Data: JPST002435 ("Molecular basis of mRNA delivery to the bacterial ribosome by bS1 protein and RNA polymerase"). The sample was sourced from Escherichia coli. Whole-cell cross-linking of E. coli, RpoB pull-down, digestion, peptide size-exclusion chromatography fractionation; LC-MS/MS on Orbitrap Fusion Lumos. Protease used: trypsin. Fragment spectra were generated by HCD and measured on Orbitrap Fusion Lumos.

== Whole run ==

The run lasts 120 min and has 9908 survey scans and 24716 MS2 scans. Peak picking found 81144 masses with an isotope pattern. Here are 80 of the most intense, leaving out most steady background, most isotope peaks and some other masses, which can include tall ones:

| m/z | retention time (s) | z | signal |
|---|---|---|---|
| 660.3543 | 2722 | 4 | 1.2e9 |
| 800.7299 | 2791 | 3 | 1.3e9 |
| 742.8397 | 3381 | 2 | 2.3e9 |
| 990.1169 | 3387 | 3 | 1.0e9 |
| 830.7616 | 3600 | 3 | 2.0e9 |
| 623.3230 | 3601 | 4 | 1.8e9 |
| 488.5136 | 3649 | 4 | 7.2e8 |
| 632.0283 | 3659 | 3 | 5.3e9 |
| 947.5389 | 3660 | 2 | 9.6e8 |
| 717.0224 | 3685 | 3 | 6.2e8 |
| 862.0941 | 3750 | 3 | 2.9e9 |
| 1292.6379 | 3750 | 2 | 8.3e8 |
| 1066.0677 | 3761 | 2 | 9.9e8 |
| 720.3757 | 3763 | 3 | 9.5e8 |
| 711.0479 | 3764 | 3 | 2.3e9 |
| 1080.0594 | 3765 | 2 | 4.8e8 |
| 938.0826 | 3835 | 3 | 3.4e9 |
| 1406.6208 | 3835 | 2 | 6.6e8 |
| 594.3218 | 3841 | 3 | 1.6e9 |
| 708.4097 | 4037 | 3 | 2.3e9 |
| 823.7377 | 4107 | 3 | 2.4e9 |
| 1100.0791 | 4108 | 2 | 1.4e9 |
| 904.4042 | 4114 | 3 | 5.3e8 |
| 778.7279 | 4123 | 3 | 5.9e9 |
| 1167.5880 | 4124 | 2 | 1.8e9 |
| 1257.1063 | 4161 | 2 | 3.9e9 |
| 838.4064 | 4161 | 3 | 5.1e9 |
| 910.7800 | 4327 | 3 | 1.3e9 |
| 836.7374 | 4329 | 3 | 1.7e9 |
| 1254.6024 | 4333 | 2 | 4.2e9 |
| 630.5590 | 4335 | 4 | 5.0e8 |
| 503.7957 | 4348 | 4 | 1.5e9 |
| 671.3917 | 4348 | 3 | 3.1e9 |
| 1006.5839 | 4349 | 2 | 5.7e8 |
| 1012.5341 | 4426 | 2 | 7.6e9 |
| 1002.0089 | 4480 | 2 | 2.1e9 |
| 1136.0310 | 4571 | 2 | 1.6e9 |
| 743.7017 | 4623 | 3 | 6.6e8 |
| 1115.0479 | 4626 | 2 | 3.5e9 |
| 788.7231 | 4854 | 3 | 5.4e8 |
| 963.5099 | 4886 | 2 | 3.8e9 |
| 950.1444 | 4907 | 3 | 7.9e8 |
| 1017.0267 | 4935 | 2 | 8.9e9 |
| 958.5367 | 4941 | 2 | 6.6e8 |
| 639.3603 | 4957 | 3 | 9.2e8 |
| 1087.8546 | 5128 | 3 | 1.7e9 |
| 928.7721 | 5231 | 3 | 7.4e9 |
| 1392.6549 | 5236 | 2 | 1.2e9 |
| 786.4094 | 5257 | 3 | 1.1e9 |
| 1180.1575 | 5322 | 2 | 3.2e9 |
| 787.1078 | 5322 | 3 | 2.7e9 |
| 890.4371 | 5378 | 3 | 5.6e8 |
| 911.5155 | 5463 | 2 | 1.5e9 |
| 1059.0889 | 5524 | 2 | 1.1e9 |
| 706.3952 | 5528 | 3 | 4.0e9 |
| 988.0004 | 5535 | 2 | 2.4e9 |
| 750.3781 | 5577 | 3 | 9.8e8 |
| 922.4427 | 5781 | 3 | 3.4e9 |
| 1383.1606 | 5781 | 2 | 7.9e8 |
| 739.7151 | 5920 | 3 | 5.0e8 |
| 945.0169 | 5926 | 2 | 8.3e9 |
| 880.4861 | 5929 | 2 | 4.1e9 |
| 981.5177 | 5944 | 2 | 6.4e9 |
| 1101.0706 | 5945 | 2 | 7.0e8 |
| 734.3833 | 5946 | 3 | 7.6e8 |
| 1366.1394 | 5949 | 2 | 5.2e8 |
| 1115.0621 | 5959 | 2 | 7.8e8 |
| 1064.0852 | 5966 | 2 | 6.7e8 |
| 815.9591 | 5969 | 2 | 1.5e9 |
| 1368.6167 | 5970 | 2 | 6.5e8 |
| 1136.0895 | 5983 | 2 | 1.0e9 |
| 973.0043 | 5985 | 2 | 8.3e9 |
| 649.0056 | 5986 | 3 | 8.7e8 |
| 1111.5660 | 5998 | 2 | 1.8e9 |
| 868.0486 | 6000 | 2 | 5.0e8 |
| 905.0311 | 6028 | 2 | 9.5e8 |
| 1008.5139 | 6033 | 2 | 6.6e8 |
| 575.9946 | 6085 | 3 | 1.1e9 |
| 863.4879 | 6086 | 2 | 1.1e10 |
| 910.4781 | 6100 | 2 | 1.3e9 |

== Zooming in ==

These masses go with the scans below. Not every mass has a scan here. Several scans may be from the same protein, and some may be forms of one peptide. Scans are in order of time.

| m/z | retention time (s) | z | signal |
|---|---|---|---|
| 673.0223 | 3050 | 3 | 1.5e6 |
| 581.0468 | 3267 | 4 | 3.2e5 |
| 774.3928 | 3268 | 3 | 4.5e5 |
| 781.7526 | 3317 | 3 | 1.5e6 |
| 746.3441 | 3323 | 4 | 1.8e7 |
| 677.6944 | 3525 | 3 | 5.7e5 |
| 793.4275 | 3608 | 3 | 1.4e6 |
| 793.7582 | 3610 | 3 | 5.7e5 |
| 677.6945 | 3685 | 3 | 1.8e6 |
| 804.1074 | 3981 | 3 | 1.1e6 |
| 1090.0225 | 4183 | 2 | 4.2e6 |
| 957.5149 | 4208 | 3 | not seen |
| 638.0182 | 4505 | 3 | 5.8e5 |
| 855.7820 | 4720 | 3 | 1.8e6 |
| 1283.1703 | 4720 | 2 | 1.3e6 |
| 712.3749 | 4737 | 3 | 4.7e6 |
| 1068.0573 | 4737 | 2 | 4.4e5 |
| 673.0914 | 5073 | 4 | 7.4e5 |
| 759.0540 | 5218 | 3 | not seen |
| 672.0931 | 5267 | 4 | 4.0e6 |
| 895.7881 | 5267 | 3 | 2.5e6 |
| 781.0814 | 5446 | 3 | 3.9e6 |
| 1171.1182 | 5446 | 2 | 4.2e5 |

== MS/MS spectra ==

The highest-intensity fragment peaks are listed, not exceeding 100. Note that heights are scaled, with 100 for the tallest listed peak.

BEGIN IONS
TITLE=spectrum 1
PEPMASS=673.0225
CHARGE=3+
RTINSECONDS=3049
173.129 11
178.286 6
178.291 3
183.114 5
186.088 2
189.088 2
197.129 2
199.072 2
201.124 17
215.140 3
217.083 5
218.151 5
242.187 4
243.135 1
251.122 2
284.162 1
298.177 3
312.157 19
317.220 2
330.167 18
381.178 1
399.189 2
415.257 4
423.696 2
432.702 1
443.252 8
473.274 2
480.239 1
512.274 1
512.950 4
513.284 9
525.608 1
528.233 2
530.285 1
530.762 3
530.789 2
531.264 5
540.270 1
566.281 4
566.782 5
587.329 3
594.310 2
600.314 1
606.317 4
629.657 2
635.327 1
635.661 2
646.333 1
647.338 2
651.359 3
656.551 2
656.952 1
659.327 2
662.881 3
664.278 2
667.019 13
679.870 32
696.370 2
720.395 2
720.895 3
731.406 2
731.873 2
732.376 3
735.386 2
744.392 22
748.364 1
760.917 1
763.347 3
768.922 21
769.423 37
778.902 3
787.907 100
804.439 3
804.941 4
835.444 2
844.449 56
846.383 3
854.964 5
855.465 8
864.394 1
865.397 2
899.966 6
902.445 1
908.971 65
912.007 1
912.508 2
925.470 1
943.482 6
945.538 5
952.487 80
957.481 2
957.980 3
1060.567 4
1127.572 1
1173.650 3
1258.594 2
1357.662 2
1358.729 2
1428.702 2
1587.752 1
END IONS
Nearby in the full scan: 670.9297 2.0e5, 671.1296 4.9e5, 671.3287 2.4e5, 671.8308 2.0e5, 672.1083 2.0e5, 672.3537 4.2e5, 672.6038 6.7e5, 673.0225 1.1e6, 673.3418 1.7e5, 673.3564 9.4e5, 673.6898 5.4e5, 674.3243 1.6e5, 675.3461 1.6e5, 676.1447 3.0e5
Assignment: ISELSEGQIDTLRDE[+14.0157]VAK
Confidence in the match: toss-up, 45%
Competing matches: ISELSEGQIDTLR[+14.0157]DEVAK [long shot, 25%]; ISELSEGQIDTLRD[+14.0157]EVAK [long shot, 20%]
The fragments leave the site open.
Protein: Small ribosomal subunit protein uS13 (rpsM, P0A7T1)
Labelled peaks for the leading candidate:
* 173.129 = a2
* 183.114 = b2-18
* 186.088 = int(GQ)
* 189.088 = int(SE-28)
* 197.129 = int(TL-18)
* 199.072 = int(SE-18)
* 201.124 = b2
* 215.140 = int(TL)
* 217.083 = int(SE)
* 218.151 = y2
* 243.135 = int(EL)
* 312.157 = b3-18
* 317.220 = y3
* 330.167 = b3
* 415.257 = a4
* 443.252 = b4
* 473.274 = y8^2
* 512.274 = b5-18
* 530.285 = b5
* 530.789 = y9^2
* 587.329 = y10^2
* 606.317 = y16^3
* 635.327 = y17^3
* 635.661 = y17^3 13C
* 651.359 = y11^2
* 659.327 = b6
* 667.019 = parent-18^3
* 679.870 = y12^2
* 731.406 = y6
* 735.386 = y13-18^2
* 744.392 = y13^2
* 778.902 = y14-18^2
* 787.907 = y14^2
* 835.444 = y15-18^2
* 844.449 = y15^2
* 899.966 = y16-18^2
* 908.971 = y16^2
* 943.482 = y17-18^2
* 945.538 = y8
* 952.487 = y17^2
* 1060.567 = y9
* 1173.650 = y10
* 1358.729 = y12

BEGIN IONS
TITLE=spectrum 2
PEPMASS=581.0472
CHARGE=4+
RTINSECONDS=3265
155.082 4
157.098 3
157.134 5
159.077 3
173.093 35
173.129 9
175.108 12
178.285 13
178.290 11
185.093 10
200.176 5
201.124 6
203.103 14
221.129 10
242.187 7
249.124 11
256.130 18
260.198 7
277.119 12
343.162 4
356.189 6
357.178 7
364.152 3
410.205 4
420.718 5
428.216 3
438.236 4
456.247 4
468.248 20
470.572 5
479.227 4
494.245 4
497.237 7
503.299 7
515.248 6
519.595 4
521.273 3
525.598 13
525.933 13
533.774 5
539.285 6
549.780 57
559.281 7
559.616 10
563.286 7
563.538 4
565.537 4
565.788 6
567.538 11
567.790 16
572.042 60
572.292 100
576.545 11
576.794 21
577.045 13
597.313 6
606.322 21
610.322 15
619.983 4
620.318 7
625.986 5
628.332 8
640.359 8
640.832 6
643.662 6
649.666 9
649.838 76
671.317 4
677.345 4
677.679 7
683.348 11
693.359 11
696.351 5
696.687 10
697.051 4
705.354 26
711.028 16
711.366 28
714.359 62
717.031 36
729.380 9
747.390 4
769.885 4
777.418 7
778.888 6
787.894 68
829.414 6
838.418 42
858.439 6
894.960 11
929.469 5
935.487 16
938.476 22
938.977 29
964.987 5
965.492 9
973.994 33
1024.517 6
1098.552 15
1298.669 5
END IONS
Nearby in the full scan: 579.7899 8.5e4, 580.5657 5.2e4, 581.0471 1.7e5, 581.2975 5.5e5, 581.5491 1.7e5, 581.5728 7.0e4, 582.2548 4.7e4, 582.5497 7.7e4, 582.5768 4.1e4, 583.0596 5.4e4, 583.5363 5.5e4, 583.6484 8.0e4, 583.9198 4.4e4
Assignment: ATTTASLTFESLYGTHHGWLK
Confidence in the match: near certain, 99%
Competing matches: none
Protein: Ferric citrate uptake sigma factor FecI (fecI, P23484)
Labelled peaks:
* 155.082 = b2-18
* 159.077 = int(AS)
* 173.093 = b2
* 173.129 = int(SL-28)
* 175.108 = int(TT-28)
* 185.093 = int(TT-18)
* 201.124 = int(SL)
* 203.103 = int(TT)
* 221.129 = int(TF-28)
* 242.187 = y2-18
* 249.124 = int(TF)
* 256.130 = b3-18
* 260.198 = y2
* 277.119 = int(FE)
* 357.178 = b4-18
* 364.152 = int(FES)
* 428.216 = b5-18
* 468.248 = y8^2
* 503.299 = y4
* 515.248 = b6-18
* 525.598 = y13^3
* 525.933 = y13^3 13C
* 549.780 = y9^2
* 559.281 = y14^3
* 559.616 = y14^3 13C
* 563.286 = y20^4
* 563.538 = y20^4 13C
* 576.545 = parent-18^4
* 576.794 = parent-17^4
* 577.045 = parent-17^4 13C
* 597.313 = y10-18^2
* 606.322 = y10^2
* 625.986 = y16^3
* 628.332 = b7-18
* 640.359 = y5
* 640.832 = y11-18^2
* 649.666 = y17^3
* 649.838 = y11^2
* 683.348 = y18^3
* 705.354 = y12-18^2
* 714.359 = y12^2
* 717.031 = y19^3
* 729.380 = b8-18
* 747.390 = b8
* 777.418 = y6
* 778.888 = y13-18^2
* 787.894 = y13^2
* 829.414 = y14-18^2
* 838.418 = y14^2
* 894.960 = y15^2
* 929.469 = y16-18^2
* 935.487 = y8
* 938.476 = y16^2
* 938.977 = y16^2 13C
* 964.987 = y17-18^2
* 965.492 = y17-18^2 13C
* 973.994 = y17^2
* 1024.517 = y18^2
* 1098.552 = y9
* 1298.669 = y11

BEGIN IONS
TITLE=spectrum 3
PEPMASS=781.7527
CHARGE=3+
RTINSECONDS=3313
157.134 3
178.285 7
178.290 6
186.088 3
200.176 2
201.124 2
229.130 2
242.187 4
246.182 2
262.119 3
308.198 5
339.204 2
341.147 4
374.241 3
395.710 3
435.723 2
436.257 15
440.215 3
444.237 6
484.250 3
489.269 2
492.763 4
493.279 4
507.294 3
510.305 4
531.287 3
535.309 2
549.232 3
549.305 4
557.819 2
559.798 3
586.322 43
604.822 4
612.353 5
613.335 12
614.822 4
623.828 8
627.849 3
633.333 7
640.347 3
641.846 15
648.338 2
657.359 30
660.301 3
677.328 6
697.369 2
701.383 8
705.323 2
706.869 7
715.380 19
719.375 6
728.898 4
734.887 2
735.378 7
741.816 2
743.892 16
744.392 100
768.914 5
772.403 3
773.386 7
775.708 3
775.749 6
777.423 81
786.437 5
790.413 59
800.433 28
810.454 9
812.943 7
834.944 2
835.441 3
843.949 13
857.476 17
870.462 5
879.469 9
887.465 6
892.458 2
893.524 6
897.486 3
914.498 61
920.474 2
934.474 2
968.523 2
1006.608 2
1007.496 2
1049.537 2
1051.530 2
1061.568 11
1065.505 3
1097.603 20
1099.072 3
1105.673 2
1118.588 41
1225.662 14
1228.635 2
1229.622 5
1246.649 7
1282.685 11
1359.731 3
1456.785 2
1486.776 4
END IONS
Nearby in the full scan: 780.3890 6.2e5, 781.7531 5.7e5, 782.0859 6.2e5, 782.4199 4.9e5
Assignment: LKEYNAAPPLQGFGISAPDQVK
Confidence in the match: near certain, 99%
Competing matches: none
Protein: Tryptophan synthase alpha chain (trpA, Q8X7B5)
Labelled peaks:
* 186.088 = int(NA)
* 201.124 = int(IS)
* 242.187 = b2
* 246.182 = y2
* 262.119 = int(GFG)
* 308.198 = int(PPL)
* 339.204 = int(PLQ)
* 341.147 = int(PDQ)
* 374.241 = y3
* 395.710 = b7^2
* 435.723 = b8-17^2
* 436.257 = int(PPLQ)
* 440.215 = int(PDQV)
* 444.237 = b8^2
* 484.250 = b9-17^2
* 489.269 = y4
* 492.763 = b9^2
* 493.279 = int(PPLQG)
* 531.287 = y10^2
* 549.305 = b10^2
* 559.798 = y11^2
* 586.322 = y5
* 604.822 = b11-17^2
* 613.335 = b11^2
* 614.822 = y12-18^2
* 623.828 = y12^2
* 633.333 = b12-17^2
* 640.347 = int(PPLQGF)
* 641.846 = b12^2
* 648.338 = b5
* 657.359 = y6
* 706.869 = b13-17^2
* 715.380 = b13^2
* 719.375 = b6
* 728.898 = y14^2
* 734.887 = b14-18^2
* 735.378 = b14-17^2
* 743.892 = b14^2
* 744.392 = y7
* 768.914 = y15-17^2
* 772.403 = b7-18
* 773.386 = b7-17
* 775.749 = parent-18^3
* 777.423 = y15^2
* 790.413 = b7
* 800.433 = b15^2
* 812.943 = y16^2
* 834.944 = b16-18^2
* 835.441 = b16-17^2
* 843.949 = b16^2
* 857.476 = y8
* 870.462 = b17-18^2
* 879.469 = b17^2
* 887.465 = b8
* 914.498 = y9
* 1049.537 = b20^2
* 1051.530 = y20^2
* 1061.568 = y10
* 1097.603 = b10
* 1099.072 = b21^2
* 1118.588 = y11
* 1225.662 = b11
* 1228.635 = y12-18
* 1229.622 = y12-17
* 1246.649 = y12
* 1282.685 = b12
* 1359.731 = y13
* 1456.785 = y14
* 1486.776 = b14

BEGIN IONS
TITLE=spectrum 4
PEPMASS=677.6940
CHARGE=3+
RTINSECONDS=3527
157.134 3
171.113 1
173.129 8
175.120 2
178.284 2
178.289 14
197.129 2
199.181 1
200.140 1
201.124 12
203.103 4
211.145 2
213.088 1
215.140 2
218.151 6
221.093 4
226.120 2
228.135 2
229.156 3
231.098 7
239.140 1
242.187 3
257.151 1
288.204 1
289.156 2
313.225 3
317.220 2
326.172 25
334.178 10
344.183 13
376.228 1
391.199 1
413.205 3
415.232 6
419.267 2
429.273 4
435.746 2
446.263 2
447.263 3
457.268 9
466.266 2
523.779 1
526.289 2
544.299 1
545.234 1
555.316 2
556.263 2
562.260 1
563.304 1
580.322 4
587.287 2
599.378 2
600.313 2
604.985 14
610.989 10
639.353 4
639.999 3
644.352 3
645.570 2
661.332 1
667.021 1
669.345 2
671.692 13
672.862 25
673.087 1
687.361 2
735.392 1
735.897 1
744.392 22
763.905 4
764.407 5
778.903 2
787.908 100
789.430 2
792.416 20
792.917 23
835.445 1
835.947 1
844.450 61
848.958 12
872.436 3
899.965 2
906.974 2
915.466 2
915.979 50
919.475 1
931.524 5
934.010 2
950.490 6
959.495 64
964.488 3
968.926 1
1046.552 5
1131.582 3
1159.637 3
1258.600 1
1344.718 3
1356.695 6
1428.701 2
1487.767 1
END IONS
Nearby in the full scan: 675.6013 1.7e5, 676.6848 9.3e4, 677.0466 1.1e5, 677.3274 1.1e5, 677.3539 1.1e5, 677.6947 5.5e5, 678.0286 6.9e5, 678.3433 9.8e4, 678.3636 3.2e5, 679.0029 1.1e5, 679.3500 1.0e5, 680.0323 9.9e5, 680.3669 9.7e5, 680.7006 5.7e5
Assignment: ISE[+14.0157]LSE[+14.0157]GQIDTLRDEVAK
Confidence in the match: very likely, 90%
Competing matches: none
Protein: Small ribosomal subunit protein uS13 (rpsM, P0A7T1)
Labelled peaks:
* 171.113 = int(VA)
* 173.129 = a2
* 197.129 = int(TL-18)
* 200.140 = y2-18
* 201.124 = b2
* 203.103 = int(SE[+14.0157]-28)
* 213.088 = int(SE[+14.0157]-18)
* 215.140 = int(TL)
* 218.151 = y2
* 229.156 = int(E[+14.0157]L-28)
* 231.098 = int(SE[+14.0157])
* 239.140 = int(E[+14.0157]L-18)
* 257.151 = int(E[+14.0157]L)
* 317.220 = y3
* 326.172 = b3-18
* 344.183 = b3
* 429.273 = a4
* 446.263 = y4
* 457.268 = b4
* 466.266 = y8^2
* 523.779 = y9^2
* 526.289 = b5-18
* 544.299 = b5
* 563.304 = y15^3
* 580.322 = y10^2
* 610.989 = y16^3
* 639.999 = y17^3
* 644.352 = y11^2
* 669.345 = b6-18
* 671.692 = parent-18^3
* 672.862 = y12^2
* 687.361 = b6
* 735.392 = y13-18^2
* 735.897 = b13^2
* 778.903 = y14-18^2
* 787.908 = y14^2
* 835.445 = y15-18^2
* 835.947 = y15-18^2 13C
* 844.450 = y15^2
* 872.436 = b8
* 906.974 = y16-18^2
* 915.979 = y16^2
* 931.524 = y8
* 950.490 = y17-18^2
* 959.495 = y17^2
* 1046.552 = y9
* 1159.637 = y10
* 1344.718 = y12
* 1487.767 = y13

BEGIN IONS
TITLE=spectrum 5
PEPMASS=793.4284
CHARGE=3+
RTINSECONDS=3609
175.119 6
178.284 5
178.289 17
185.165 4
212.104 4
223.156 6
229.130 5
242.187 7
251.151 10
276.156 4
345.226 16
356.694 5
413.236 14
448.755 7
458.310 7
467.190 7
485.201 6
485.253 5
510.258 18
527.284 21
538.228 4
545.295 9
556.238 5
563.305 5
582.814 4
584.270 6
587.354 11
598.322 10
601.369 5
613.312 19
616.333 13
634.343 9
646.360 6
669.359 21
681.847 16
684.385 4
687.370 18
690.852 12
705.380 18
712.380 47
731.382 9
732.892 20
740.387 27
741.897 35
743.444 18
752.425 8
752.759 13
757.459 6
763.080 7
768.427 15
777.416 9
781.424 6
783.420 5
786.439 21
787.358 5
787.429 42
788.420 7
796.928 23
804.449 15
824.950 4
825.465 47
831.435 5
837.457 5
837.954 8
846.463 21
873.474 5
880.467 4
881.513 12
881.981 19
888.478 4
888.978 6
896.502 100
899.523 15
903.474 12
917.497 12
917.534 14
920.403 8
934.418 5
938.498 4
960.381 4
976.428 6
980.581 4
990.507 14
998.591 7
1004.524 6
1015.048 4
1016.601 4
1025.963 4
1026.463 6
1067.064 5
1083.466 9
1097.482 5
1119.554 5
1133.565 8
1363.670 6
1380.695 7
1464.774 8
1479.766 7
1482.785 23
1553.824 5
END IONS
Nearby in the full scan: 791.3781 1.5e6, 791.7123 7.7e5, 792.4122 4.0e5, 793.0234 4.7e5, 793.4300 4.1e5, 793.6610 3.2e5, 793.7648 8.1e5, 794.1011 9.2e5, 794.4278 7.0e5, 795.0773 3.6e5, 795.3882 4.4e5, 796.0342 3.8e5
Assignment: HIYAQVIAPNGSEVLVAAS[-18.0106]TVEK
Confidence in the match: toss-up, 40%
Competing matches: HIYAQVIAPNGSEVLVAAST[-18.0106]VEK [toss-up, 40%]
The fragments leave the site open.
Protein: Large ribosomal subunit protein uL18 (rplR, P0C020)
Labelled peaks for the leading candidate:
* 212.104 = int(PN)
* 223.156 = a2
* 251.151 = b2
* 276.156 = y2
* 356.694 = b6^2
* 413.236 = b7^2
* 448.755 = b8^2
* 485.201 = int(PNGSE)
* 485.253 = b4
* 527.284 = y5-18
* 545.295 = y5
* 582.814 = b11^2
* 584.270 = int(PNGSEV)
* 598.322 = y6-18
* 613.312 = b5
* 616.333 = y6
* 669.359 = y7-18
* 681.847 = b13-18^2
* 684.385 = a6
* 687.370 = y7
* 690.852 = b13^2
* 712.380 = b6
* 731.382 = b14-18^2
* 732.892 = y15-18^2
* 740.387 = b14^2
* 741.897 = y15^2
* 768.427 = y8-18
* 777.416 = y16^2
* 786.439 = y8
* 787.429 = parent-18^3
* 788.420 = b15-17^2
* 796.928 = b15^2
* 824.950 = y17-18^2
* 825.465 = b7
* 837.457 = b16-18^2
* 837.954 = b16-17^2
* 846.463 = b16^2
* 873.474 = b17-17^2
* 881.513 = y9-18
* 881.981 = b17^2
* 896.502 = b8
* 899.523 = y9
* 917.497 = b18^2
* 980.581 = y10-18
* 998.591 = y10
* 1363.670 = b13-17
* 1380.695 = b13
* 1464.774 = y15-18
* 1479.766 = b14
* 1482.785 = y15
* 1553.824 = y16

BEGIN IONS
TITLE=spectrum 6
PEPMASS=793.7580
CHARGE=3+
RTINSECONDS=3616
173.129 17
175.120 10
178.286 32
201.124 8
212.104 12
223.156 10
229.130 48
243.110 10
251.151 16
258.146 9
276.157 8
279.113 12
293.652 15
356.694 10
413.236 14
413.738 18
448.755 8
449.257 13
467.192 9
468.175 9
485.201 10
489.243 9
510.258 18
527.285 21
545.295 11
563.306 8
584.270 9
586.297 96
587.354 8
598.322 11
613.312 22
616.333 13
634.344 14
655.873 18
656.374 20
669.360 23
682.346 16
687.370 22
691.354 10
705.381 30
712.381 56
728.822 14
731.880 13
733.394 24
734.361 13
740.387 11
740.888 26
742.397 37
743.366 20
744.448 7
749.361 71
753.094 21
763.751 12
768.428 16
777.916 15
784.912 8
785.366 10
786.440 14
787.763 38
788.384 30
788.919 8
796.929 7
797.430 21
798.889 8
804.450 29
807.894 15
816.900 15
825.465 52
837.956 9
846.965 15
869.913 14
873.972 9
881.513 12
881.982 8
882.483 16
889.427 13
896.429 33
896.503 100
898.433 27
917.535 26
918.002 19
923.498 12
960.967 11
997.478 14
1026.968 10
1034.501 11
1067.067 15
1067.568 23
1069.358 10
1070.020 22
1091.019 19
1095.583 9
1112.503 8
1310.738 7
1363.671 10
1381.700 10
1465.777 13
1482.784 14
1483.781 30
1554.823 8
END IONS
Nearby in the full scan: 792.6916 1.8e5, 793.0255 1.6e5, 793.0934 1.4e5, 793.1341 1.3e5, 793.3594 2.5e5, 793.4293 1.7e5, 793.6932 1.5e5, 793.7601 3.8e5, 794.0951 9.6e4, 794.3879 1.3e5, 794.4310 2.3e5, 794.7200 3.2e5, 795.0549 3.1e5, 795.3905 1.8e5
Assignment: HIYAQVIAPN[-17.0265]GSEVLVAASTVEK
Confidence in the match: likely, 70%
Competing matches: none
Protein: Large ribosomal subunit protein uL18 (rplR, P0C020), if the peptide is right
Labelled peaks:
* 223.156 = a2
* 251.151 = b2
* 258.146 = y2-18
* 276.157 = y2
* 356.694 = b6^2
* 413.236 = b7^2
* 448.755 = b8^2
* 468.175 = int(PN[-17.0265]GSE)
* 545.295 = y5-18
* 563.306 = y5
* 613.312 = b5
* 616.333 = y6-18
* 634.344 = y6
* 687.370 = y7-18
* 705.381 = y7
* 712.381 = b6
* 731.880 = b14^2
* 786.440 = y8-18
* 787.763 = parent-18^3
* 804.450 = y8
* 825.465 = b7
* 837.956 = b16^2
* 896.503 = b8
* 917.535 = y9
* 1363.671 = b13
* 1483.781 = y15

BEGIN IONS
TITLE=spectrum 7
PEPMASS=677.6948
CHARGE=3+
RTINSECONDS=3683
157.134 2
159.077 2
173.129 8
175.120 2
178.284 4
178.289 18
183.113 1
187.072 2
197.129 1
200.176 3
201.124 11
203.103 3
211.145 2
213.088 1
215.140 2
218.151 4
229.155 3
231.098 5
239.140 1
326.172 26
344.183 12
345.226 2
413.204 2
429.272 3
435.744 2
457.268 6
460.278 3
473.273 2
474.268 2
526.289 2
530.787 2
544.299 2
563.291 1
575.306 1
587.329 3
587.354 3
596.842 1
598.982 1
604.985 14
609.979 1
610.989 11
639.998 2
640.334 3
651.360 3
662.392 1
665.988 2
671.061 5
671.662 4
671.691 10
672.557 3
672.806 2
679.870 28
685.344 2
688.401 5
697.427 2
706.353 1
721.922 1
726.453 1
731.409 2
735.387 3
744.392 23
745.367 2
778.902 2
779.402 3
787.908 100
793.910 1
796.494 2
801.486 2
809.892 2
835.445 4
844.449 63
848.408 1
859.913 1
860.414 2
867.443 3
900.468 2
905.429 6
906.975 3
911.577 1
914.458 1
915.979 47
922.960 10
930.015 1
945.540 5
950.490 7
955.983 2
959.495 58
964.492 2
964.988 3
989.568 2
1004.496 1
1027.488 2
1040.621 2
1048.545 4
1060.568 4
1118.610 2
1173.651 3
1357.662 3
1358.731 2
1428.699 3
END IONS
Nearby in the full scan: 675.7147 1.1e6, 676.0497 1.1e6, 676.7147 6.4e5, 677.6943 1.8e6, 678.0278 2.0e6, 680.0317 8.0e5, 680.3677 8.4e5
The same precursor as scan 4, but 3 min later. A modification may sit on another residue here, which would move the fragments between the two sites. Shared peaks include scan 4's b5, y2, y14^2, y15^2, y16^2, y16^3, y17^2 and y17^3.
Assignment: ISE[+14.0157]LSEGQIDTLRDE[+14.0157]VAK
Confidence in the match: very likely, 85%
Competing matches: none
Protein: Small ribosomal subunit protein uS13 (rpsM, P0A7T1)
Labelled peaks:
* 159.077 = int(EG-28)
* 173.129 = a2
* 183.113 = b2-18
* 187.072 = int(EG)
* 197.129 = int(TL-18)
* 201.124 = b2
* 203.103 = int(SE[+14.0157]-28)
* 213.088 = int(SE[+14.0157]-18)
* 215.140 = int(TL)
* 218.151 = y2
* 231.098 = int(SE[+14.0157])
* 326.172 = b3-18
* 344.183 = b3
* 429.272 = a4
* 457.268 = b4
* 460.278 = y4
* 473.273 = y8^2
* 526.289 = b5-18
* 530.787 = y9^2
* 544.299 = b5
* 575.306 = y5
* 587.329 = y10^2
* 610.989 = y16^3
* 639.998 = y17^3
* 640.334 = y17^3 13C
* 651.360 = y11^2
* 671.691 = parent-18^3
* 679.870 = y12^2
* 731.409 = y6
* 735.387 = y13-18^2
* 744.392 = y13^2
* 778.902 = y14-18^2
* 779.402 = y14-18^2 13C
* 787.908 = y14^2
* 835.445 = y15-18^2
* 844.449 = y15^2
* 906.975 = y16-18^2
* 915.979 = y16^2
* 945.540 = y8
* 950.490 = y17-18^2
* 959.495 = y17^2
* 1060.568 = y9
* 1173.651 = y10
* 1358.731 = y12

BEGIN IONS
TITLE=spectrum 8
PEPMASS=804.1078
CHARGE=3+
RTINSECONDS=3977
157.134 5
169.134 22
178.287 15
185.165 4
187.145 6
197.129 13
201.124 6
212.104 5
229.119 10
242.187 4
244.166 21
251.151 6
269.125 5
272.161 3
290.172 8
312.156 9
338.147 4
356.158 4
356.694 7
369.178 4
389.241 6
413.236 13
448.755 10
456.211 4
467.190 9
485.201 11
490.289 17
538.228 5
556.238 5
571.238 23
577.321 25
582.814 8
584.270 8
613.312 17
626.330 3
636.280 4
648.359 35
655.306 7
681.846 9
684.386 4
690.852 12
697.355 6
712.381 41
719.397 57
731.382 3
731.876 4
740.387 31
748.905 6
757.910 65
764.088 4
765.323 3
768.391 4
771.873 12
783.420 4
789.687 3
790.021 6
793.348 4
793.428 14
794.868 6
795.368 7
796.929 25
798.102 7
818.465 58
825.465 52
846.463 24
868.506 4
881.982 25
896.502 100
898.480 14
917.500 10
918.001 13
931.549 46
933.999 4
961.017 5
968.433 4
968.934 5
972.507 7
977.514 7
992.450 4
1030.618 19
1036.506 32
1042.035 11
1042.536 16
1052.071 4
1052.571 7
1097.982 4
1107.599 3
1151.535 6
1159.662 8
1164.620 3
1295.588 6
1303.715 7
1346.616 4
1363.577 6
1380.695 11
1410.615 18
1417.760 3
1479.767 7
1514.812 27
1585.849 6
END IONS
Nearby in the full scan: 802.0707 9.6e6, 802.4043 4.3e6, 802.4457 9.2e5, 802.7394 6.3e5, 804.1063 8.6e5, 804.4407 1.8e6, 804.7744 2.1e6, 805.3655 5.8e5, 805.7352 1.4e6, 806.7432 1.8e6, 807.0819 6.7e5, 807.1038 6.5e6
Assignment: HIYAQVIAPNGSEVLVAASTVE[+14.0157]K
Confidence in the match: very likely, 90%
Competing matches: none
Protein: Large ribosomal subunit protein uL18 (rplR, P0C020)
Labelled peaks:
* 201.124 = int(TV)
* 212.104 = int(PN)
* 229.119 = int(EV)
* 251.151 = b2
* 269.125 = int(PNG)
* 272.161 = y2-18
* 290.172 = y2
* 356.158 = int(PNGS)
* 356.694 = b6^2
* 389.241 = y3
* 413.236 = b7^2
* 448.755 = b8^2
* 485.201 = int(PNGSE)
* 490.289 = y4
* 577.321 = y5
* 582.814 = b11^2
* 584.270 = int(PNGSEV)
* 613.312 = b5
* 626.330 = b12^2
* 648.359 = y6
* 681.846 = b13-18^2
* 684.386 = a6
* 690.852 = b13^2
* 712.381 = b6
* 719.397 = y7
* 731.382 = b14-18^2
* 731.876 = b14-17^2
* 740.387 = b14^2
* 748.905 = y15-18^2
* 757.910 = y15^2
* 793.428 = y16^2
* 796.929 = b15^2
* 798.102 = parent-18^3
* 818.465 = y8
* 825.465 = b7
* 846.463 = b16^2
* 868.506 = a8
* 881.982 = b17^2
* 896.502 = b8
* 917.500 = b18^2
* 918.001 = b18^2 13C
* 931.549 = y9
* 961.017 = b19^2
* 1030.618 = y10
* 1052.071 = b21-18^2
* 1052.571 = b21-17^2
* 1107.599 = b10
* 1159.662 = y11
* 1164.620 = b11
* 1303.715 = y13
* 1380.695 = b13
* 1417.760 = y14
* 1479.767 = b14
* 1514.812 = y15
* 1585.849 = y16

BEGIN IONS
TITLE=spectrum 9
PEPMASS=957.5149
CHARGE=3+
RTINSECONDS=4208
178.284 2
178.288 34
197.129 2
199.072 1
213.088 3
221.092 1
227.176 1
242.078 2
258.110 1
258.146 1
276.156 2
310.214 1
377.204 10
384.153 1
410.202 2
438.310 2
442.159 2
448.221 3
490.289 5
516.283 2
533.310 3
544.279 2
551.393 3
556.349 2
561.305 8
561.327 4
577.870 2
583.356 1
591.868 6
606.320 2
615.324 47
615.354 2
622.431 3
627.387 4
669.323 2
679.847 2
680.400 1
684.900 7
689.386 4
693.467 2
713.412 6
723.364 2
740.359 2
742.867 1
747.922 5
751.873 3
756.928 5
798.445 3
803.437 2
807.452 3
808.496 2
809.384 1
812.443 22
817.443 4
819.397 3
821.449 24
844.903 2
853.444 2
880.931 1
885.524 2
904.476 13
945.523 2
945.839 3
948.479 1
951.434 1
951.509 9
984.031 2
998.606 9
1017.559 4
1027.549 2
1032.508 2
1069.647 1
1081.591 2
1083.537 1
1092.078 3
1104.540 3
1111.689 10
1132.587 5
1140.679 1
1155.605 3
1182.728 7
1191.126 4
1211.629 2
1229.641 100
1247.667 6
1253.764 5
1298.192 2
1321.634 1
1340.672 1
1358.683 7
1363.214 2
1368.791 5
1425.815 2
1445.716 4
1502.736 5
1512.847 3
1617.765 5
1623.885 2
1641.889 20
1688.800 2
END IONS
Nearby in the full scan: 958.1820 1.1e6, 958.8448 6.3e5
Assignment: YGLNIKPVILAADGSEPDLSQQALTEK
Confidence in the match: near certain, 99%
Competing matches: none
Protein: Leucine--tRNA ligase (leuS, Q8XBN8)
Labelled peaks:
* 197.129 = int(PV)
* 213.088 = int(PD)
* 221.092 = b2
* 227.176 = int(IL)
* 258.110 = int(AAD)
* 258.146 = y2-18
* 276.156 = y2
* 310.214 = int(PVI)
* 377.204 = y3
* 438.310 = int(IKPV)
* 448.221 = b4
* 490.289 = y4
* 533.310 = a5
* 544.279 = b5-17
* 556.349 = b10^2
* 561.305 = b5
* 561.327 = y5
* 583.356 = b11-17^2
* 591.868 = b11^2
* 606.320 = y11-18^2
* 615.324 = y11^2
* 627.387 = b12^2
* 669.323 = int(PDLSQQ)
* 679.847 = y12^2
* 684.900 = b13^2
* 713.412 = b14^2
* 723.364 = y13^2
* 742.867 = y14-18^2
* 747.922 = b15-18^2
* 751.873 = y14^2
* 756.928 = b15^2
* 809.384 = y15^2
* 812.443 = b16-18^2
* 817.443 = y7
* 821.449 = b16^2
* 844.903 = y16^2
* 885.524 = b8
* 904.476 = y8
* 951.509 = parent-18^3
* 984.031 = b19^2
* 998.606 = b9
* 1017.559 = y9
* 1027.549 = b20^2
* 1111.689 = b10
* 1132.587 = y10
* 1155.605 = b22^2
* 1182.728 = b11
* 1191.126 = b23^2
* 1211.629 = y11-18
* 1229.641 = y11
* 1247.667 = b24^2
* 1253.764 = b12
* 1298.192 = b25^2
* 1340.672 = y12-18
* 1358.683 = y12
* 1368.791 = b13
* 1425.815 = b14
* 1445.716 = y13
* 1502.736 = y14
* 1512.847 = b15
* 1617.765 = y15
* 1623.885 = b16-18
* 1641.889 = b16
* 1688.800 = y16

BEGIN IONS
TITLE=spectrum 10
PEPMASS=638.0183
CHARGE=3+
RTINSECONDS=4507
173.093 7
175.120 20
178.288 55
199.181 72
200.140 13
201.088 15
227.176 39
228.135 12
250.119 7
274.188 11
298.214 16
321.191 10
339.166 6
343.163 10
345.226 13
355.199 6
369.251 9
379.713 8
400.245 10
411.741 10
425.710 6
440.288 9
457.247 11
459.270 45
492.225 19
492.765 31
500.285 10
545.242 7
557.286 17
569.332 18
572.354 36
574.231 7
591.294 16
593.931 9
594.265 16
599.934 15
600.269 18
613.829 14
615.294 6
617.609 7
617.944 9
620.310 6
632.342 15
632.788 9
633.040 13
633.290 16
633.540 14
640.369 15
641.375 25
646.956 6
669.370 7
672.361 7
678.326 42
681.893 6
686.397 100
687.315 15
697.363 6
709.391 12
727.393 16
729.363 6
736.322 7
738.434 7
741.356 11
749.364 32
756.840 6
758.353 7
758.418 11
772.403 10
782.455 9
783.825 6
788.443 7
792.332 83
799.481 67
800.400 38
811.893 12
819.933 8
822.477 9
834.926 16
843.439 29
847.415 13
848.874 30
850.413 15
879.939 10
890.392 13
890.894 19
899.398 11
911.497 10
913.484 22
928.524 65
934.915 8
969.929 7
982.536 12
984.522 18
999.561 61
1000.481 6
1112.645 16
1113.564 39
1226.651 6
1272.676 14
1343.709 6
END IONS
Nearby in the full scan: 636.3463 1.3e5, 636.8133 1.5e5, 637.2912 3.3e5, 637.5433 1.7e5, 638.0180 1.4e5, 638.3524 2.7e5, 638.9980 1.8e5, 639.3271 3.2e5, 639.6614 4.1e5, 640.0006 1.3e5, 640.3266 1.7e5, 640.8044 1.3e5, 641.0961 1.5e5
Assignment: LIAAAEAC[+57.0215]IAELNLNAVR
Confidence in the match: near certain, 99%
Competing matches: none
Protein: 5'-methylthioadenosine/S-adenosylhomocysteine nucleosidase (mtnN, P0AF14)
Labelled peaks:
* 173.093 = int(AE-28)
* 175.120 = y1
* 199.181 = a2
* 200.140 = int(LN-28)
* 201.088 = int(AE)
* 227.176 = b2
* 228.135 = int(LN)
* 274.188 = y2
* 298.214 = b3
* 343.163 = int(AAAE)
* 345.226 = y3
* 369.251 = b4
* 400.245 = y7^2
* 440.288 = b5
* 459.270 = y4
* 500.285 = y9^2
* 569.332 = b6
* 572.354 = y5
* 632.342 = parent-17^3
* 640.369 = b7
* 669.370 = y6-17
* 672.361 = y12^2
* 686.397 = y6
* 772.403 = y14^2
* 782.455 = y7-17
* 799.481 = y7
* 800.400 = b8
* 834.926 = y16-17^2
* 843.439 = y16^2
* 911.497 = y8-17
* 913.484 = b9
* 928.524 = y8
* 982.536 = y9-17
* 984.522 = b10
* 999.561 = y9
* 1112.645 = y10
* 1113.564 = b11
* 1226.651 = b12
* 1272.676 = y11
* 1343.709 = y12

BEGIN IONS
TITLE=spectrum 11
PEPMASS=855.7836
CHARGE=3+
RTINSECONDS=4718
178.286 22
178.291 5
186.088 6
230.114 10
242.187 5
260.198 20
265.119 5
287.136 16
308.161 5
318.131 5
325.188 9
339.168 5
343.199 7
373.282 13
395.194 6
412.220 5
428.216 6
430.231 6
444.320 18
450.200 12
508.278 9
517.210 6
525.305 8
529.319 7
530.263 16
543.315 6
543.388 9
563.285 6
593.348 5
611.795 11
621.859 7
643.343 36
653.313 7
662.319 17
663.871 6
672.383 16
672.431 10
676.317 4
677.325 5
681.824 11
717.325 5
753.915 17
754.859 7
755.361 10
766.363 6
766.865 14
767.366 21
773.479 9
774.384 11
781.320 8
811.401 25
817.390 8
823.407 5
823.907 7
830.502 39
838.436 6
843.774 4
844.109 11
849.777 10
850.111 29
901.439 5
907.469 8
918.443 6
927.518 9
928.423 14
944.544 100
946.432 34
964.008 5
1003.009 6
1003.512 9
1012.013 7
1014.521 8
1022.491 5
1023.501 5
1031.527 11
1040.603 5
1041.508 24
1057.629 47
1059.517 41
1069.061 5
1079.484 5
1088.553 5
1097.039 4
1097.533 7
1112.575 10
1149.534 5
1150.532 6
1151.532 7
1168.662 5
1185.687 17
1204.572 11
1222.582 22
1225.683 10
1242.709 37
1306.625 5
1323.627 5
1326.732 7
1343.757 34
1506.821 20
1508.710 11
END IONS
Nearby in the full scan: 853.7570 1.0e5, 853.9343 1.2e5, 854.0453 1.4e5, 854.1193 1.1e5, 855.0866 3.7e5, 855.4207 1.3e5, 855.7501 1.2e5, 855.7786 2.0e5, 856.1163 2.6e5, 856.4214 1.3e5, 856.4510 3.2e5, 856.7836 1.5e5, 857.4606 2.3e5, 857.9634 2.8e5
Assignment: QTISLGGC[+57.0215]EIYTGQLNGTEVALLK
Confidence in the match: near certain, 98%
Competing matches: none
Protein: 5'-methylthioadenosine/S-adenosylhomocysteine nucleosidase (mtnN, P0AF14)
Labelled peaks:
* 186.088 = int(GQ)
* 230.114 = b2
* 242.187 = y2-18
* 260.198 = y2
* 265.119 = int(YT)
* 287.136 = int(TGQ)
* 325.188 = b3-18
* 343.199 = b3
* 373.282 = y3
* 412.220 = b4-18
* 430.231 = b4
* 444.320 = y4
* 450.200 = int(YTGQ)
* 525.305 = b5-18
* 529.319 = y10^2
* 543.315 = b5
* 543.388 = y5
* 593.348 = y11^2
* 621.859 = y12^2
* 663.871 = y13-17^2
* 672.383 = y13^2
* 672.431 = y6
* 753.915 = y14^2
* 773.479 = y7
* 817.390 = b8
* 830.502 = y8
* 849.777 = parent-18^3
* 850.111 = parent-17^3
* 927.518 = y9-17
* 928.423 = b9-18
* 944.544 = y9
* 946.432 = b9
* 1003.009 = y19-18^2
* 1003.512 = y19-18^2 13C
* 1012.013 = y19^2
* 1040.603 = y10-17
* 1041.508 = b10-18
* 1057.629 = y10
* 1059.517 = b10
* 1168.662 = y11-17
* 1185.687 = y11
* 1204.572 = b11-18
* 1222.582 = b11
* 1225.683 = y12-17
* 1242.709 = y12
* 1323.627 = b12
* 1326.732 = y13-17
* 1343.757 = y13
* 1506.821 = y14
* 1508.710 = b14
Likely also present: TTDVTGTIELPEGVEMVM[+15.9949]PGDNIK (3+), giving b3 318.131, y6 643.343, b7 676.317, b9 918.443, b10 1031.527, y10 1149.534

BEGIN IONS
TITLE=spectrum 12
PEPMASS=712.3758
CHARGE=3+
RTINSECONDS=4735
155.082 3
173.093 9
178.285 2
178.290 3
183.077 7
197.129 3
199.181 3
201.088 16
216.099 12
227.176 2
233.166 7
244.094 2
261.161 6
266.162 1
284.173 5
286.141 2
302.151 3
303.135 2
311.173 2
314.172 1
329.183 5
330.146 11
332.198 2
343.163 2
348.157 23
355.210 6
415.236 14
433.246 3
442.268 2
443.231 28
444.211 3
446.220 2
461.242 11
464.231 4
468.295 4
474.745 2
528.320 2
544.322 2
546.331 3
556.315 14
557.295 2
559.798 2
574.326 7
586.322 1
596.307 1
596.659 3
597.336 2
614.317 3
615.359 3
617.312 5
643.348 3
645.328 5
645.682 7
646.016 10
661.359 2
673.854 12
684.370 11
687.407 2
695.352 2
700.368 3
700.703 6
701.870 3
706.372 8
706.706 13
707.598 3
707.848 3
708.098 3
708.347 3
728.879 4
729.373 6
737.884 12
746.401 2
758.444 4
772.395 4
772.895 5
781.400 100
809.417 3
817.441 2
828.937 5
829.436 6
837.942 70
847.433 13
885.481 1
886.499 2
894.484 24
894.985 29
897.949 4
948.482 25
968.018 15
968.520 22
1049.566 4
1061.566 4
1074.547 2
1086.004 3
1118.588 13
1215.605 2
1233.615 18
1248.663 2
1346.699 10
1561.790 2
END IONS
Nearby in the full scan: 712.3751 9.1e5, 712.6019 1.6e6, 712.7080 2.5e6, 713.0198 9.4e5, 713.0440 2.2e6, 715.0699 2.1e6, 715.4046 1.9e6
Assignment: EAFLLSQLDGLTYSEIAHK
Confidence in the match: near certain, 99%
Competing matches: none
Protein: Ferric citrate uptake sigma factor FecI (fecI, P23484)
Labelled peaks:
* 173.093 = a2
* 183.077 = b2-18
* 199.181 = int(LL-28)
* 201.088 = b2
* 216.099 = int(SQ)
* 227.176 = int(LL)
* 233.166 = int(FL-28)
* 261.161 = int(FL)
* 266.162 = y2-18
* 284.173 = y2
* 286.141 = int(LDG)
* 311.173 = int(LSQ-18)
* 314.172 = int(EIA)
* 329.183 = int(LSQ)
* 330.146 = b3-18
* 332.198 = int(AFL)
* 348.157 = b3
* 355.210 = y3
* 433.246 = a4
* 442.268 = int(LLSQ)
* 443.231 = b4-18
* 444.211 = int(SQLD)
* 461.242 = b4
* 468.295 = y4
* 474.745 = y8^2
* 546.331 = a5
* 556.315 = b5-18
* 559.798 = y10^2
* 574.326 = b5
* 596.659 = y16^3
* 597.336 = y5
* 617.312 = y11^2
* 643.348 = b6-18
* 645.682 = y17^3
* 646.016 = y17^3 13C
* 661.359 = b6
* 673.854 = y12^2
* 684.370 = y6
* 706.372 = parent-18^3
* 706.706 = parent-17^3
* 728.879 = y13-18^2
* 729.373 = y13-17^2
* 737.884 = y13^2
* 772.395 = b7-17
* 781.400 = y14^2
* 828.937 = y15-18^2
* 829.436 = y15-18^2 13C
* 837.942 = y15^2
* 847.433 = y7
* 885.481 = b8-17
* 894.484 = y16^2
* 894.985 = y16^2 13C
* 948.482 = y8
* 968.018 = y17^2
* 968.520 = y17^2 13C
* 1061.566 = y9
* 1074.547 = b10
* 1118.588 = y10
* 1215.605 = y11-18
* 1233.615 = y11
* 1346.699 = y12
* 1561.790 = y14
Likely also present: TGFISHFVIEGEAMAQQLR (3+), giving y4 544.322, y5 615.359, y6 746.401, y7 817.441

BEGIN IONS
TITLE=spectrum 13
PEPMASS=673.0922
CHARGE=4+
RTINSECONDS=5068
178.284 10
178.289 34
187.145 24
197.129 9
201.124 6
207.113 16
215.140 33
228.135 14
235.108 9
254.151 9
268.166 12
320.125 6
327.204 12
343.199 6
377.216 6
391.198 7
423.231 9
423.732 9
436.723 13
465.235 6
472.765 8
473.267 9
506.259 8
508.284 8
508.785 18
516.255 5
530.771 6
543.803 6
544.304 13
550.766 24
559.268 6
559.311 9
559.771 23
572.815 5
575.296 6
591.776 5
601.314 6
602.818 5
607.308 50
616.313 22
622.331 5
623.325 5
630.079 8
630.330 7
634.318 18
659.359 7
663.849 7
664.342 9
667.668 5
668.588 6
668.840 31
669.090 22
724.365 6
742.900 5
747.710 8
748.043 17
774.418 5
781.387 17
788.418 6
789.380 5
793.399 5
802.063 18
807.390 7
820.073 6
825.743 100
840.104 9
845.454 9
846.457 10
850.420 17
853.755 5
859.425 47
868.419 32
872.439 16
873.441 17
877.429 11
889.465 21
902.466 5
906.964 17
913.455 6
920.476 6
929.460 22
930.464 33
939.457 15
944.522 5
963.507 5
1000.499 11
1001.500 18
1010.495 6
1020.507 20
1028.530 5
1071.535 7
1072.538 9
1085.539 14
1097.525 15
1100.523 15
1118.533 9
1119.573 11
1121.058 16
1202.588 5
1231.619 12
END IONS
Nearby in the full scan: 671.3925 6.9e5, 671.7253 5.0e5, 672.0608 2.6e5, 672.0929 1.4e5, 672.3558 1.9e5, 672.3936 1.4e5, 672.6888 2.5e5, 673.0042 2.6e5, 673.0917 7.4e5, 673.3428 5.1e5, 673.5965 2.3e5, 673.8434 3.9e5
Assignment: ITAYADELLNDLDKLDHW[+3.9949]PDTVK
Confidence in the match: likely, 70%
Competing matches: none
Protein: Leucine--tRNA ligase (leuS, Q8XBN8), if the peptide is right
Labelled peaks:
* 187.145 = a2
* 197.129 = b2-18
* 215.140 = b2
* 268.166 = b3-18
* 559.311 = y5
* 668.588 = parent-18^4
* 668.840 = parent-17^4
* 669.090 = parent-17^4 13C
* 747.710 = y19^3
* 748.043 = y19^3 13C
* 793.399 = y13^2
* 802.063 = y20^3
* 825.743 = y21^3
* 850.420 = y14^2
* 859.425 = y22^3
* 877.429 = b8
* 906.964 = y15^2
* 963.507 = y16^2
* 1085.539 = y18^2
* 1097.525 = y9-17
* 1121.058 = y19^2
* 1202.588 = y20^2

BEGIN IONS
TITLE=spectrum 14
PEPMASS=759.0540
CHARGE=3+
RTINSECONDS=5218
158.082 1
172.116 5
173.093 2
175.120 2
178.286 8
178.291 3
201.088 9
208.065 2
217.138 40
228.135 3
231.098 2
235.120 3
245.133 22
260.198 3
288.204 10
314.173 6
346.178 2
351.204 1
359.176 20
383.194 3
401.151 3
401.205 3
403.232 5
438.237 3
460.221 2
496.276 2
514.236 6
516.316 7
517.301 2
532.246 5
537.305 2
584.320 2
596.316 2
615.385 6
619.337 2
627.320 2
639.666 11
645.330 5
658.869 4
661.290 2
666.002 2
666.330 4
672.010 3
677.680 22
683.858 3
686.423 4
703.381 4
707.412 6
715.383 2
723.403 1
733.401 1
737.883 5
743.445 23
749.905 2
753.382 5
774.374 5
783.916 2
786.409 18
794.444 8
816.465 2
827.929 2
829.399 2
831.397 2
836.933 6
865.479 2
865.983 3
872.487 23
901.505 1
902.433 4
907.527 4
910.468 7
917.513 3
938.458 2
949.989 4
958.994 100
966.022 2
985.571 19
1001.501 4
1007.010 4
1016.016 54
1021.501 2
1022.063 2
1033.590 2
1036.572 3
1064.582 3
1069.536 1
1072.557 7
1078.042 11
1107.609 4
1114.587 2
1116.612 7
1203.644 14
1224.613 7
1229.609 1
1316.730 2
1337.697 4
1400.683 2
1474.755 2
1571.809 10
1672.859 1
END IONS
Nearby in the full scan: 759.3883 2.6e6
Assignment: MLNPFTPHIC[+57.0215]FTLWQELK
Confidence in the match: near certain, 99%
Competing matches: none
Protein: Leucine--tRNA ligase (leuS, Q8XBN8)
Labelled peaks:
* 217.138 = a2
* 228.135 = int(LN)
* 235.120 = int(PH)
* 245.133 = b2
* 260.198 = y2
* 346.178 = int(PFT)
* 359.176 = b3
* 460.221 = int(NPFT)
* 517.301 = y4
* 639.666 = y15^3
* 677.680 = y16^3
* 703.381 = y5
* 737.883 = y11^2
* 753.382 = parent-17^3
* 786.409 = y12^2
* 816.465 = y6
* 827.929 = y13-18^2
* 836.933 = y13^2
* 910.468 = y14^2
* 917.513 = y7
* 938.458 = b8
* 949.989 = y15-18^2
* 958.994 = y15^2
* 1007.010 = y16-18^2
* 1016.016 = y16^2
* 1064.582 = y8
* 1072.557 = y17^2
* 1224.613 = y9
* 1337.697 = y10
* 1474.755 = y11
* 1571.809 = y12
* 1672.859 = y13

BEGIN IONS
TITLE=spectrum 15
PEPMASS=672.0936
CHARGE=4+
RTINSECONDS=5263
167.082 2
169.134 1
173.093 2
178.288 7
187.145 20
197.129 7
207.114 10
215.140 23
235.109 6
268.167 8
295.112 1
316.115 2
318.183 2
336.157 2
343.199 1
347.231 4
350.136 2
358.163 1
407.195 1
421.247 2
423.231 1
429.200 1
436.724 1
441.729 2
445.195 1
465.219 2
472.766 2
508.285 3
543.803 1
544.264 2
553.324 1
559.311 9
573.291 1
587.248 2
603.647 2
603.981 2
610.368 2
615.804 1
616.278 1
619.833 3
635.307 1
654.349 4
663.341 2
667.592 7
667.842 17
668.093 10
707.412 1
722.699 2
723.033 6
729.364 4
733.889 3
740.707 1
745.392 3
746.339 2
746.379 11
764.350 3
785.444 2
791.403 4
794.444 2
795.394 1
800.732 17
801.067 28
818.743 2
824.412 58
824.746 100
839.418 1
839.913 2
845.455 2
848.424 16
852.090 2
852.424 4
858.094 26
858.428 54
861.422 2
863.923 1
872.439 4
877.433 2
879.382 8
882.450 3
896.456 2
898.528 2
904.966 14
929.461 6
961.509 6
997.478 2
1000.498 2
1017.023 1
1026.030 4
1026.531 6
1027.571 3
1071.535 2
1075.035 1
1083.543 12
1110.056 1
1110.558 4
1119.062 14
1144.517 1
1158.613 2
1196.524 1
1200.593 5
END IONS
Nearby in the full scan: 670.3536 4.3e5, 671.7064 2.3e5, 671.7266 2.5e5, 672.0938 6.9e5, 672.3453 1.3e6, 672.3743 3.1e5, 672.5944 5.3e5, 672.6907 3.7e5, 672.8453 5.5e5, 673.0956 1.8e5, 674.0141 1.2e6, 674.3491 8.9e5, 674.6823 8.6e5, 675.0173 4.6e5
Assignment: ITAYADELLNDLDKLDHWPDTVK
Confidence in the match: near certain, 99%
Competing matches: none
Protein: Leucine--tRNA ligase (leuS, Q8XBN8)
Labelled peaks:
* 173.093 = int(TA)
* 187.145 = a2
* 197.129 = b2-18
* 207.114 = int(AY-28)
* 215.140 = b2
* 235.109 = int(AY)
* 268.167 = b3-18
* 316.115 = int(ADE)
* 336.157 = int(TAY)
* 347.231 = y3
* 350.136 = int(YAD)
* 358.163 = int(DEL)
* 407.195 = int(TAYA)
* 429.200 = int(ADEL)
* 441.729 = y7^2
* 559.311 = y5
* 603.647 = y15^3
* 603.981 = y15^3 13C
* 619.833 = y10^2
* 635.307 = b6
* 667.592 = parent-18^4
* 667.842 = parent-17^4
* 668.093 = parent-17^4 13C
* 722.699 = y18^3
* 733.889 = y12^2
* 745.392 = y6
* 746.339 = b7-18
* 746.379 = y19^3
* 764.350 = b7
* 791.403 = y13^2
* 800.732 = y20^3
* 801.067 = y20^3 13C
* 824.412 = y21^3
* 824.746 = y21^3 13C
* 839.418 = y14-18^2
* 839.913 = y14-17^2
* 848.424 = y14^2
* 858.094 = y22^3
* 858.428 = y22^3 13C
* 877.433 = b8
* 882.450 = y7
* 896.456 = y15-17^2
* 904.966 = y15^2
* 961.509 = y16^2
* 997.478 = y8
* 1017.023 = y17-18^2
* 1026.030 = y17^2
* 1026.531 = y17^2 13C
* 1075.035 = y18-17^2
* 1083.543 = y18^2
* 1110.056 = y19-18^2
* 1110.558 = y9
* 1119.062 = y19^2
* 1200.593 = y20^2

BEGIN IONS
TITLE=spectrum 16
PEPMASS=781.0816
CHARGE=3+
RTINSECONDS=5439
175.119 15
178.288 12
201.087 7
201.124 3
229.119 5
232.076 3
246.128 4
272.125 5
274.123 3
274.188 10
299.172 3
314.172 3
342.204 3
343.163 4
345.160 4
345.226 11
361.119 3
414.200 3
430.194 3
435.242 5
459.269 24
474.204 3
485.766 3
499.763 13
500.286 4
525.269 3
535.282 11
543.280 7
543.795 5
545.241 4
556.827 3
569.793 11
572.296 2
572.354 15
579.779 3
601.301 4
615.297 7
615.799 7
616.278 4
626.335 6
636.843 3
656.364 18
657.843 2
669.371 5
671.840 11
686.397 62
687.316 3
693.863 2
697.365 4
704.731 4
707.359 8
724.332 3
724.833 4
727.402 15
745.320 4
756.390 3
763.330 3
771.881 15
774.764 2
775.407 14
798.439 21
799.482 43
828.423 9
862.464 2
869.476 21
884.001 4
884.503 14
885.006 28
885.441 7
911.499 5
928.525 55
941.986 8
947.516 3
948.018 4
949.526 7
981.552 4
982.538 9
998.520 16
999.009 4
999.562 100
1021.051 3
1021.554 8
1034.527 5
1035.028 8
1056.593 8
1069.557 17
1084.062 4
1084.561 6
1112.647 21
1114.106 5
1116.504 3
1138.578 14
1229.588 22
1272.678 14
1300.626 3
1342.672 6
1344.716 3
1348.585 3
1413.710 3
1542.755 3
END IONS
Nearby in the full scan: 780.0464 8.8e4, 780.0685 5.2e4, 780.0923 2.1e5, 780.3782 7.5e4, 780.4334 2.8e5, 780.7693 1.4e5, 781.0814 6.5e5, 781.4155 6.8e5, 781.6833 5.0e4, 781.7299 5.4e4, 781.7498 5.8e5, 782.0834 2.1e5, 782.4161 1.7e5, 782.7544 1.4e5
Relative to scan 10, the neutral mass is about 429.19 Da heavier. Recurring here: scan 10's y5, y6, y7, y8, y9, y9^2, y10 and y11. Shifted by that mass: scan 10's b2 to 656.364 (b6 here), b3 to 727.402 (b7 here), b4 to 798.439 (b8 here), b5 to 869.476 (b9 here), b6 to 998.520 (b10 here).
Assignment: ADDKLIAAAEAC[+57.0215]IAELNLNAVR
Confidence in the match: near certain, 99%
Competing matches: none
Protein: 5'-methylthioadenosine/S-adenosylhomocysteine nucleosidase (mtnN, P0AF14)
Labelled peaks:
* 175.119 = y1
* 201.087 = int(AE)
* 232.076 = int(AC[+57.0215])
* 246.128 = int(C[+57.0215]I-28)
* 272.125 = int(AAE)
* 274.123 = int(C[+57.0215]I)
* 274.188 = y2
* 299.172 = int(LNA)
* 314.172 = int(IAE)
* 343.163 = int(AAAE)
* 345.160 = int(AC[+57.0215]I)
* 345.226 = y3
* 361.119 = int(EAC[+57.0215])
* 430.194 = b4
* 435.242 = b9^2
* 459.269 = y4
* 474.204 = int(EAC[+57.0215]I)
* 499.763 = b10^2
* 500.286 = y9^2
* 525.269 = b5-18
* 535.282 = b11^2
* 543.280 = b5
* 556.827 = y10^2
* 572.354 = y5
* 615.297 = b12^2
* 615.799 = b12^2 13C
* 636.843 = y11^2
* 656.364 = b6
* 669.371 = y6-17
* 671.840 = b13^2
* 686.397 = y6
* 707.359 = b14^2
* 727.402 = b7
* 771.881 = b15^2
* 775.407 = parent-17^3
* 798.439 = b8
* 799.482 = y7
* 828.423 = b16^2
* 869.476 = b9
* 885.441 = b17^2
* 911.499 = y8-17
* 928.525 = y8
* 941.986 = b18^2
* 947.516 = y18-18^2
* 948.018 = y18-17^2
* 981.552 = y9-18
* 982.538 = y9-17
* 998.520 = b10
* 999.009 = b19^2
* 999.562 = y9
* 1034.527 = b20^2
* 1035.028 = b20^2 13C
* 1069.557 = b11
* 1084.062 = b21^2
* 1084.561 = b21^2 13C
* 1112.647 = y10
* 1229.588 = b12
* 1272.678 = y11
* 1342.672 = b13
* 1413.710 = b14
* 1542.755 = b15

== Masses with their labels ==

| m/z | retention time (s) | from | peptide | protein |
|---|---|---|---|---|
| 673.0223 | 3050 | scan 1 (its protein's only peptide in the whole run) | ISELSEGQIDTLRDE[+14.0157]VAK (site uncertain) | rpsM (rests on one peptide) |
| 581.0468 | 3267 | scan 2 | ATTTASLTFESLYGTHHGWLK | fecI |
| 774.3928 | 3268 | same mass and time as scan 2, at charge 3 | ATTTASLTFESLYGTHHGWLK | fecI |
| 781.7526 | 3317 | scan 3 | LKEYNAAPPLQGFGISAPDQVK | trpA |
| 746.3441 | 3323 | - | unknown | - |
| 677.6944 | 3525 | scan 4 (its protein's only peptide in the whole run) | ISE[+14.0157]LSE[+14.0157]GQIDTLRDEVAK | rpsM (rests on one peptide) |
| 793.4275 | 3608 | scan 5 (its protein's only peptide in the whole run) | HIYAQVIAPNGSEVLVAAS[-18.0106]TVEK (site uncertain) | rplR (rests on one peptide) |
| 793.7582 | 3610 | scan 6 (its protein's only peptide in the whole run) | HIYAQVIAPN[-17.0265]GSEVLVAASTVEK (uncertain) | rplR, if the peptide is right (rests on one peptide) |
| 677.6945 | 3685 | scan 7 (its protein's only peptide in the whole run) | ISE[+14.0157]LSEGQIDTLRDE[+14.0157]VAK | rpsM (rests on one peptide) |
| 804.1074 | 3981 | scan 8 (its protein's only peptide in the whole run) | HIYAQVIAPNGSEVLVAASTVE[+14.0157]K | rplR (rests on one peptide) |
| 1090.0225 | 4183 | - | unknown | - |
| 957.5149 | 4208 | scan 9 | YGLNIKPVILAADGSEPDLSQQALTEK | leuS |
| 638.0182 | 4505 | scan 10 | LIAAAEAC[+57.0215]IAELNLNAVR | mtnN |
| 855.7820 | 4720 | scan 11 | QTISLGGC[+57.0215]EIYTGQLNGTEVALLK | mtnN |
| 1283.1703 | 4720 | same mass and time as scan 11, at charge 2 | QTISLGGC[+57.0215]EIYTGQLNGTEVALLK | mtnN |
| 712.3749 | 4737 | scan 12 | EAFLLSQLDGLTYSEIAHK | fecI |
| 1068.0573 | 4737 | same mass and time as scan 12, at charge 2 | EAFLLSQLDGLTYSEIAHK | fecI |
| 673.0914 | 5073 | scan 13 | ITAYADELLNDLDKLDHW[+3.9949]PDTVK (uncertain) | leuS, if the peptide is right |
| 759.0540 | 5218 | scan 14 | MLNPFTPHIC[+57.0215]FTLWQELK | leuS |
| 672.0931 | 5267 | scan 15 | ITAYADELLNDLDKLDHWPDTVK | leuS |
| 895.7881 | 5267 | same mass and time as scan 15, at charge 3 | ITAYADELLNDLDKLDHWPDTVK | leuS |
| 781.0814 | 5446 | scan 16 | ADDKLIAAAEAC[+57.0215]IAELNLNAVR | mtnN |
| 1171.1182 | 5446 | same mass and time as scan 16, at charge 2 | ADDKLIAAAEAC[+57.0215]IAELNLNAVR | mtnN |

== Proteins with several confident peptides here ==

- Scans 2 and 12: 2 peptides of Ferric citrate uptake sigma factor FecI (fecI, P23484). These scans cover residues 5-25 and 127-145 of its 173 residues.
- Scans 9, 14 and 15: 3 peptides of Leucine--tRNA ligase (leuS, Q8XBN8). These scans cover residues 195-217, 352-378 and 760-777 of its 860 residues. Scan 13 may belong here too.
- Scans 10, 11 and 16: 3 peptides of 5'-methylthioadenosine/S-adenosylhomocysteine nucleosidase (mtnN, P0AF14). These scans cover residues 24-47 and 121-142 of its 232 residues.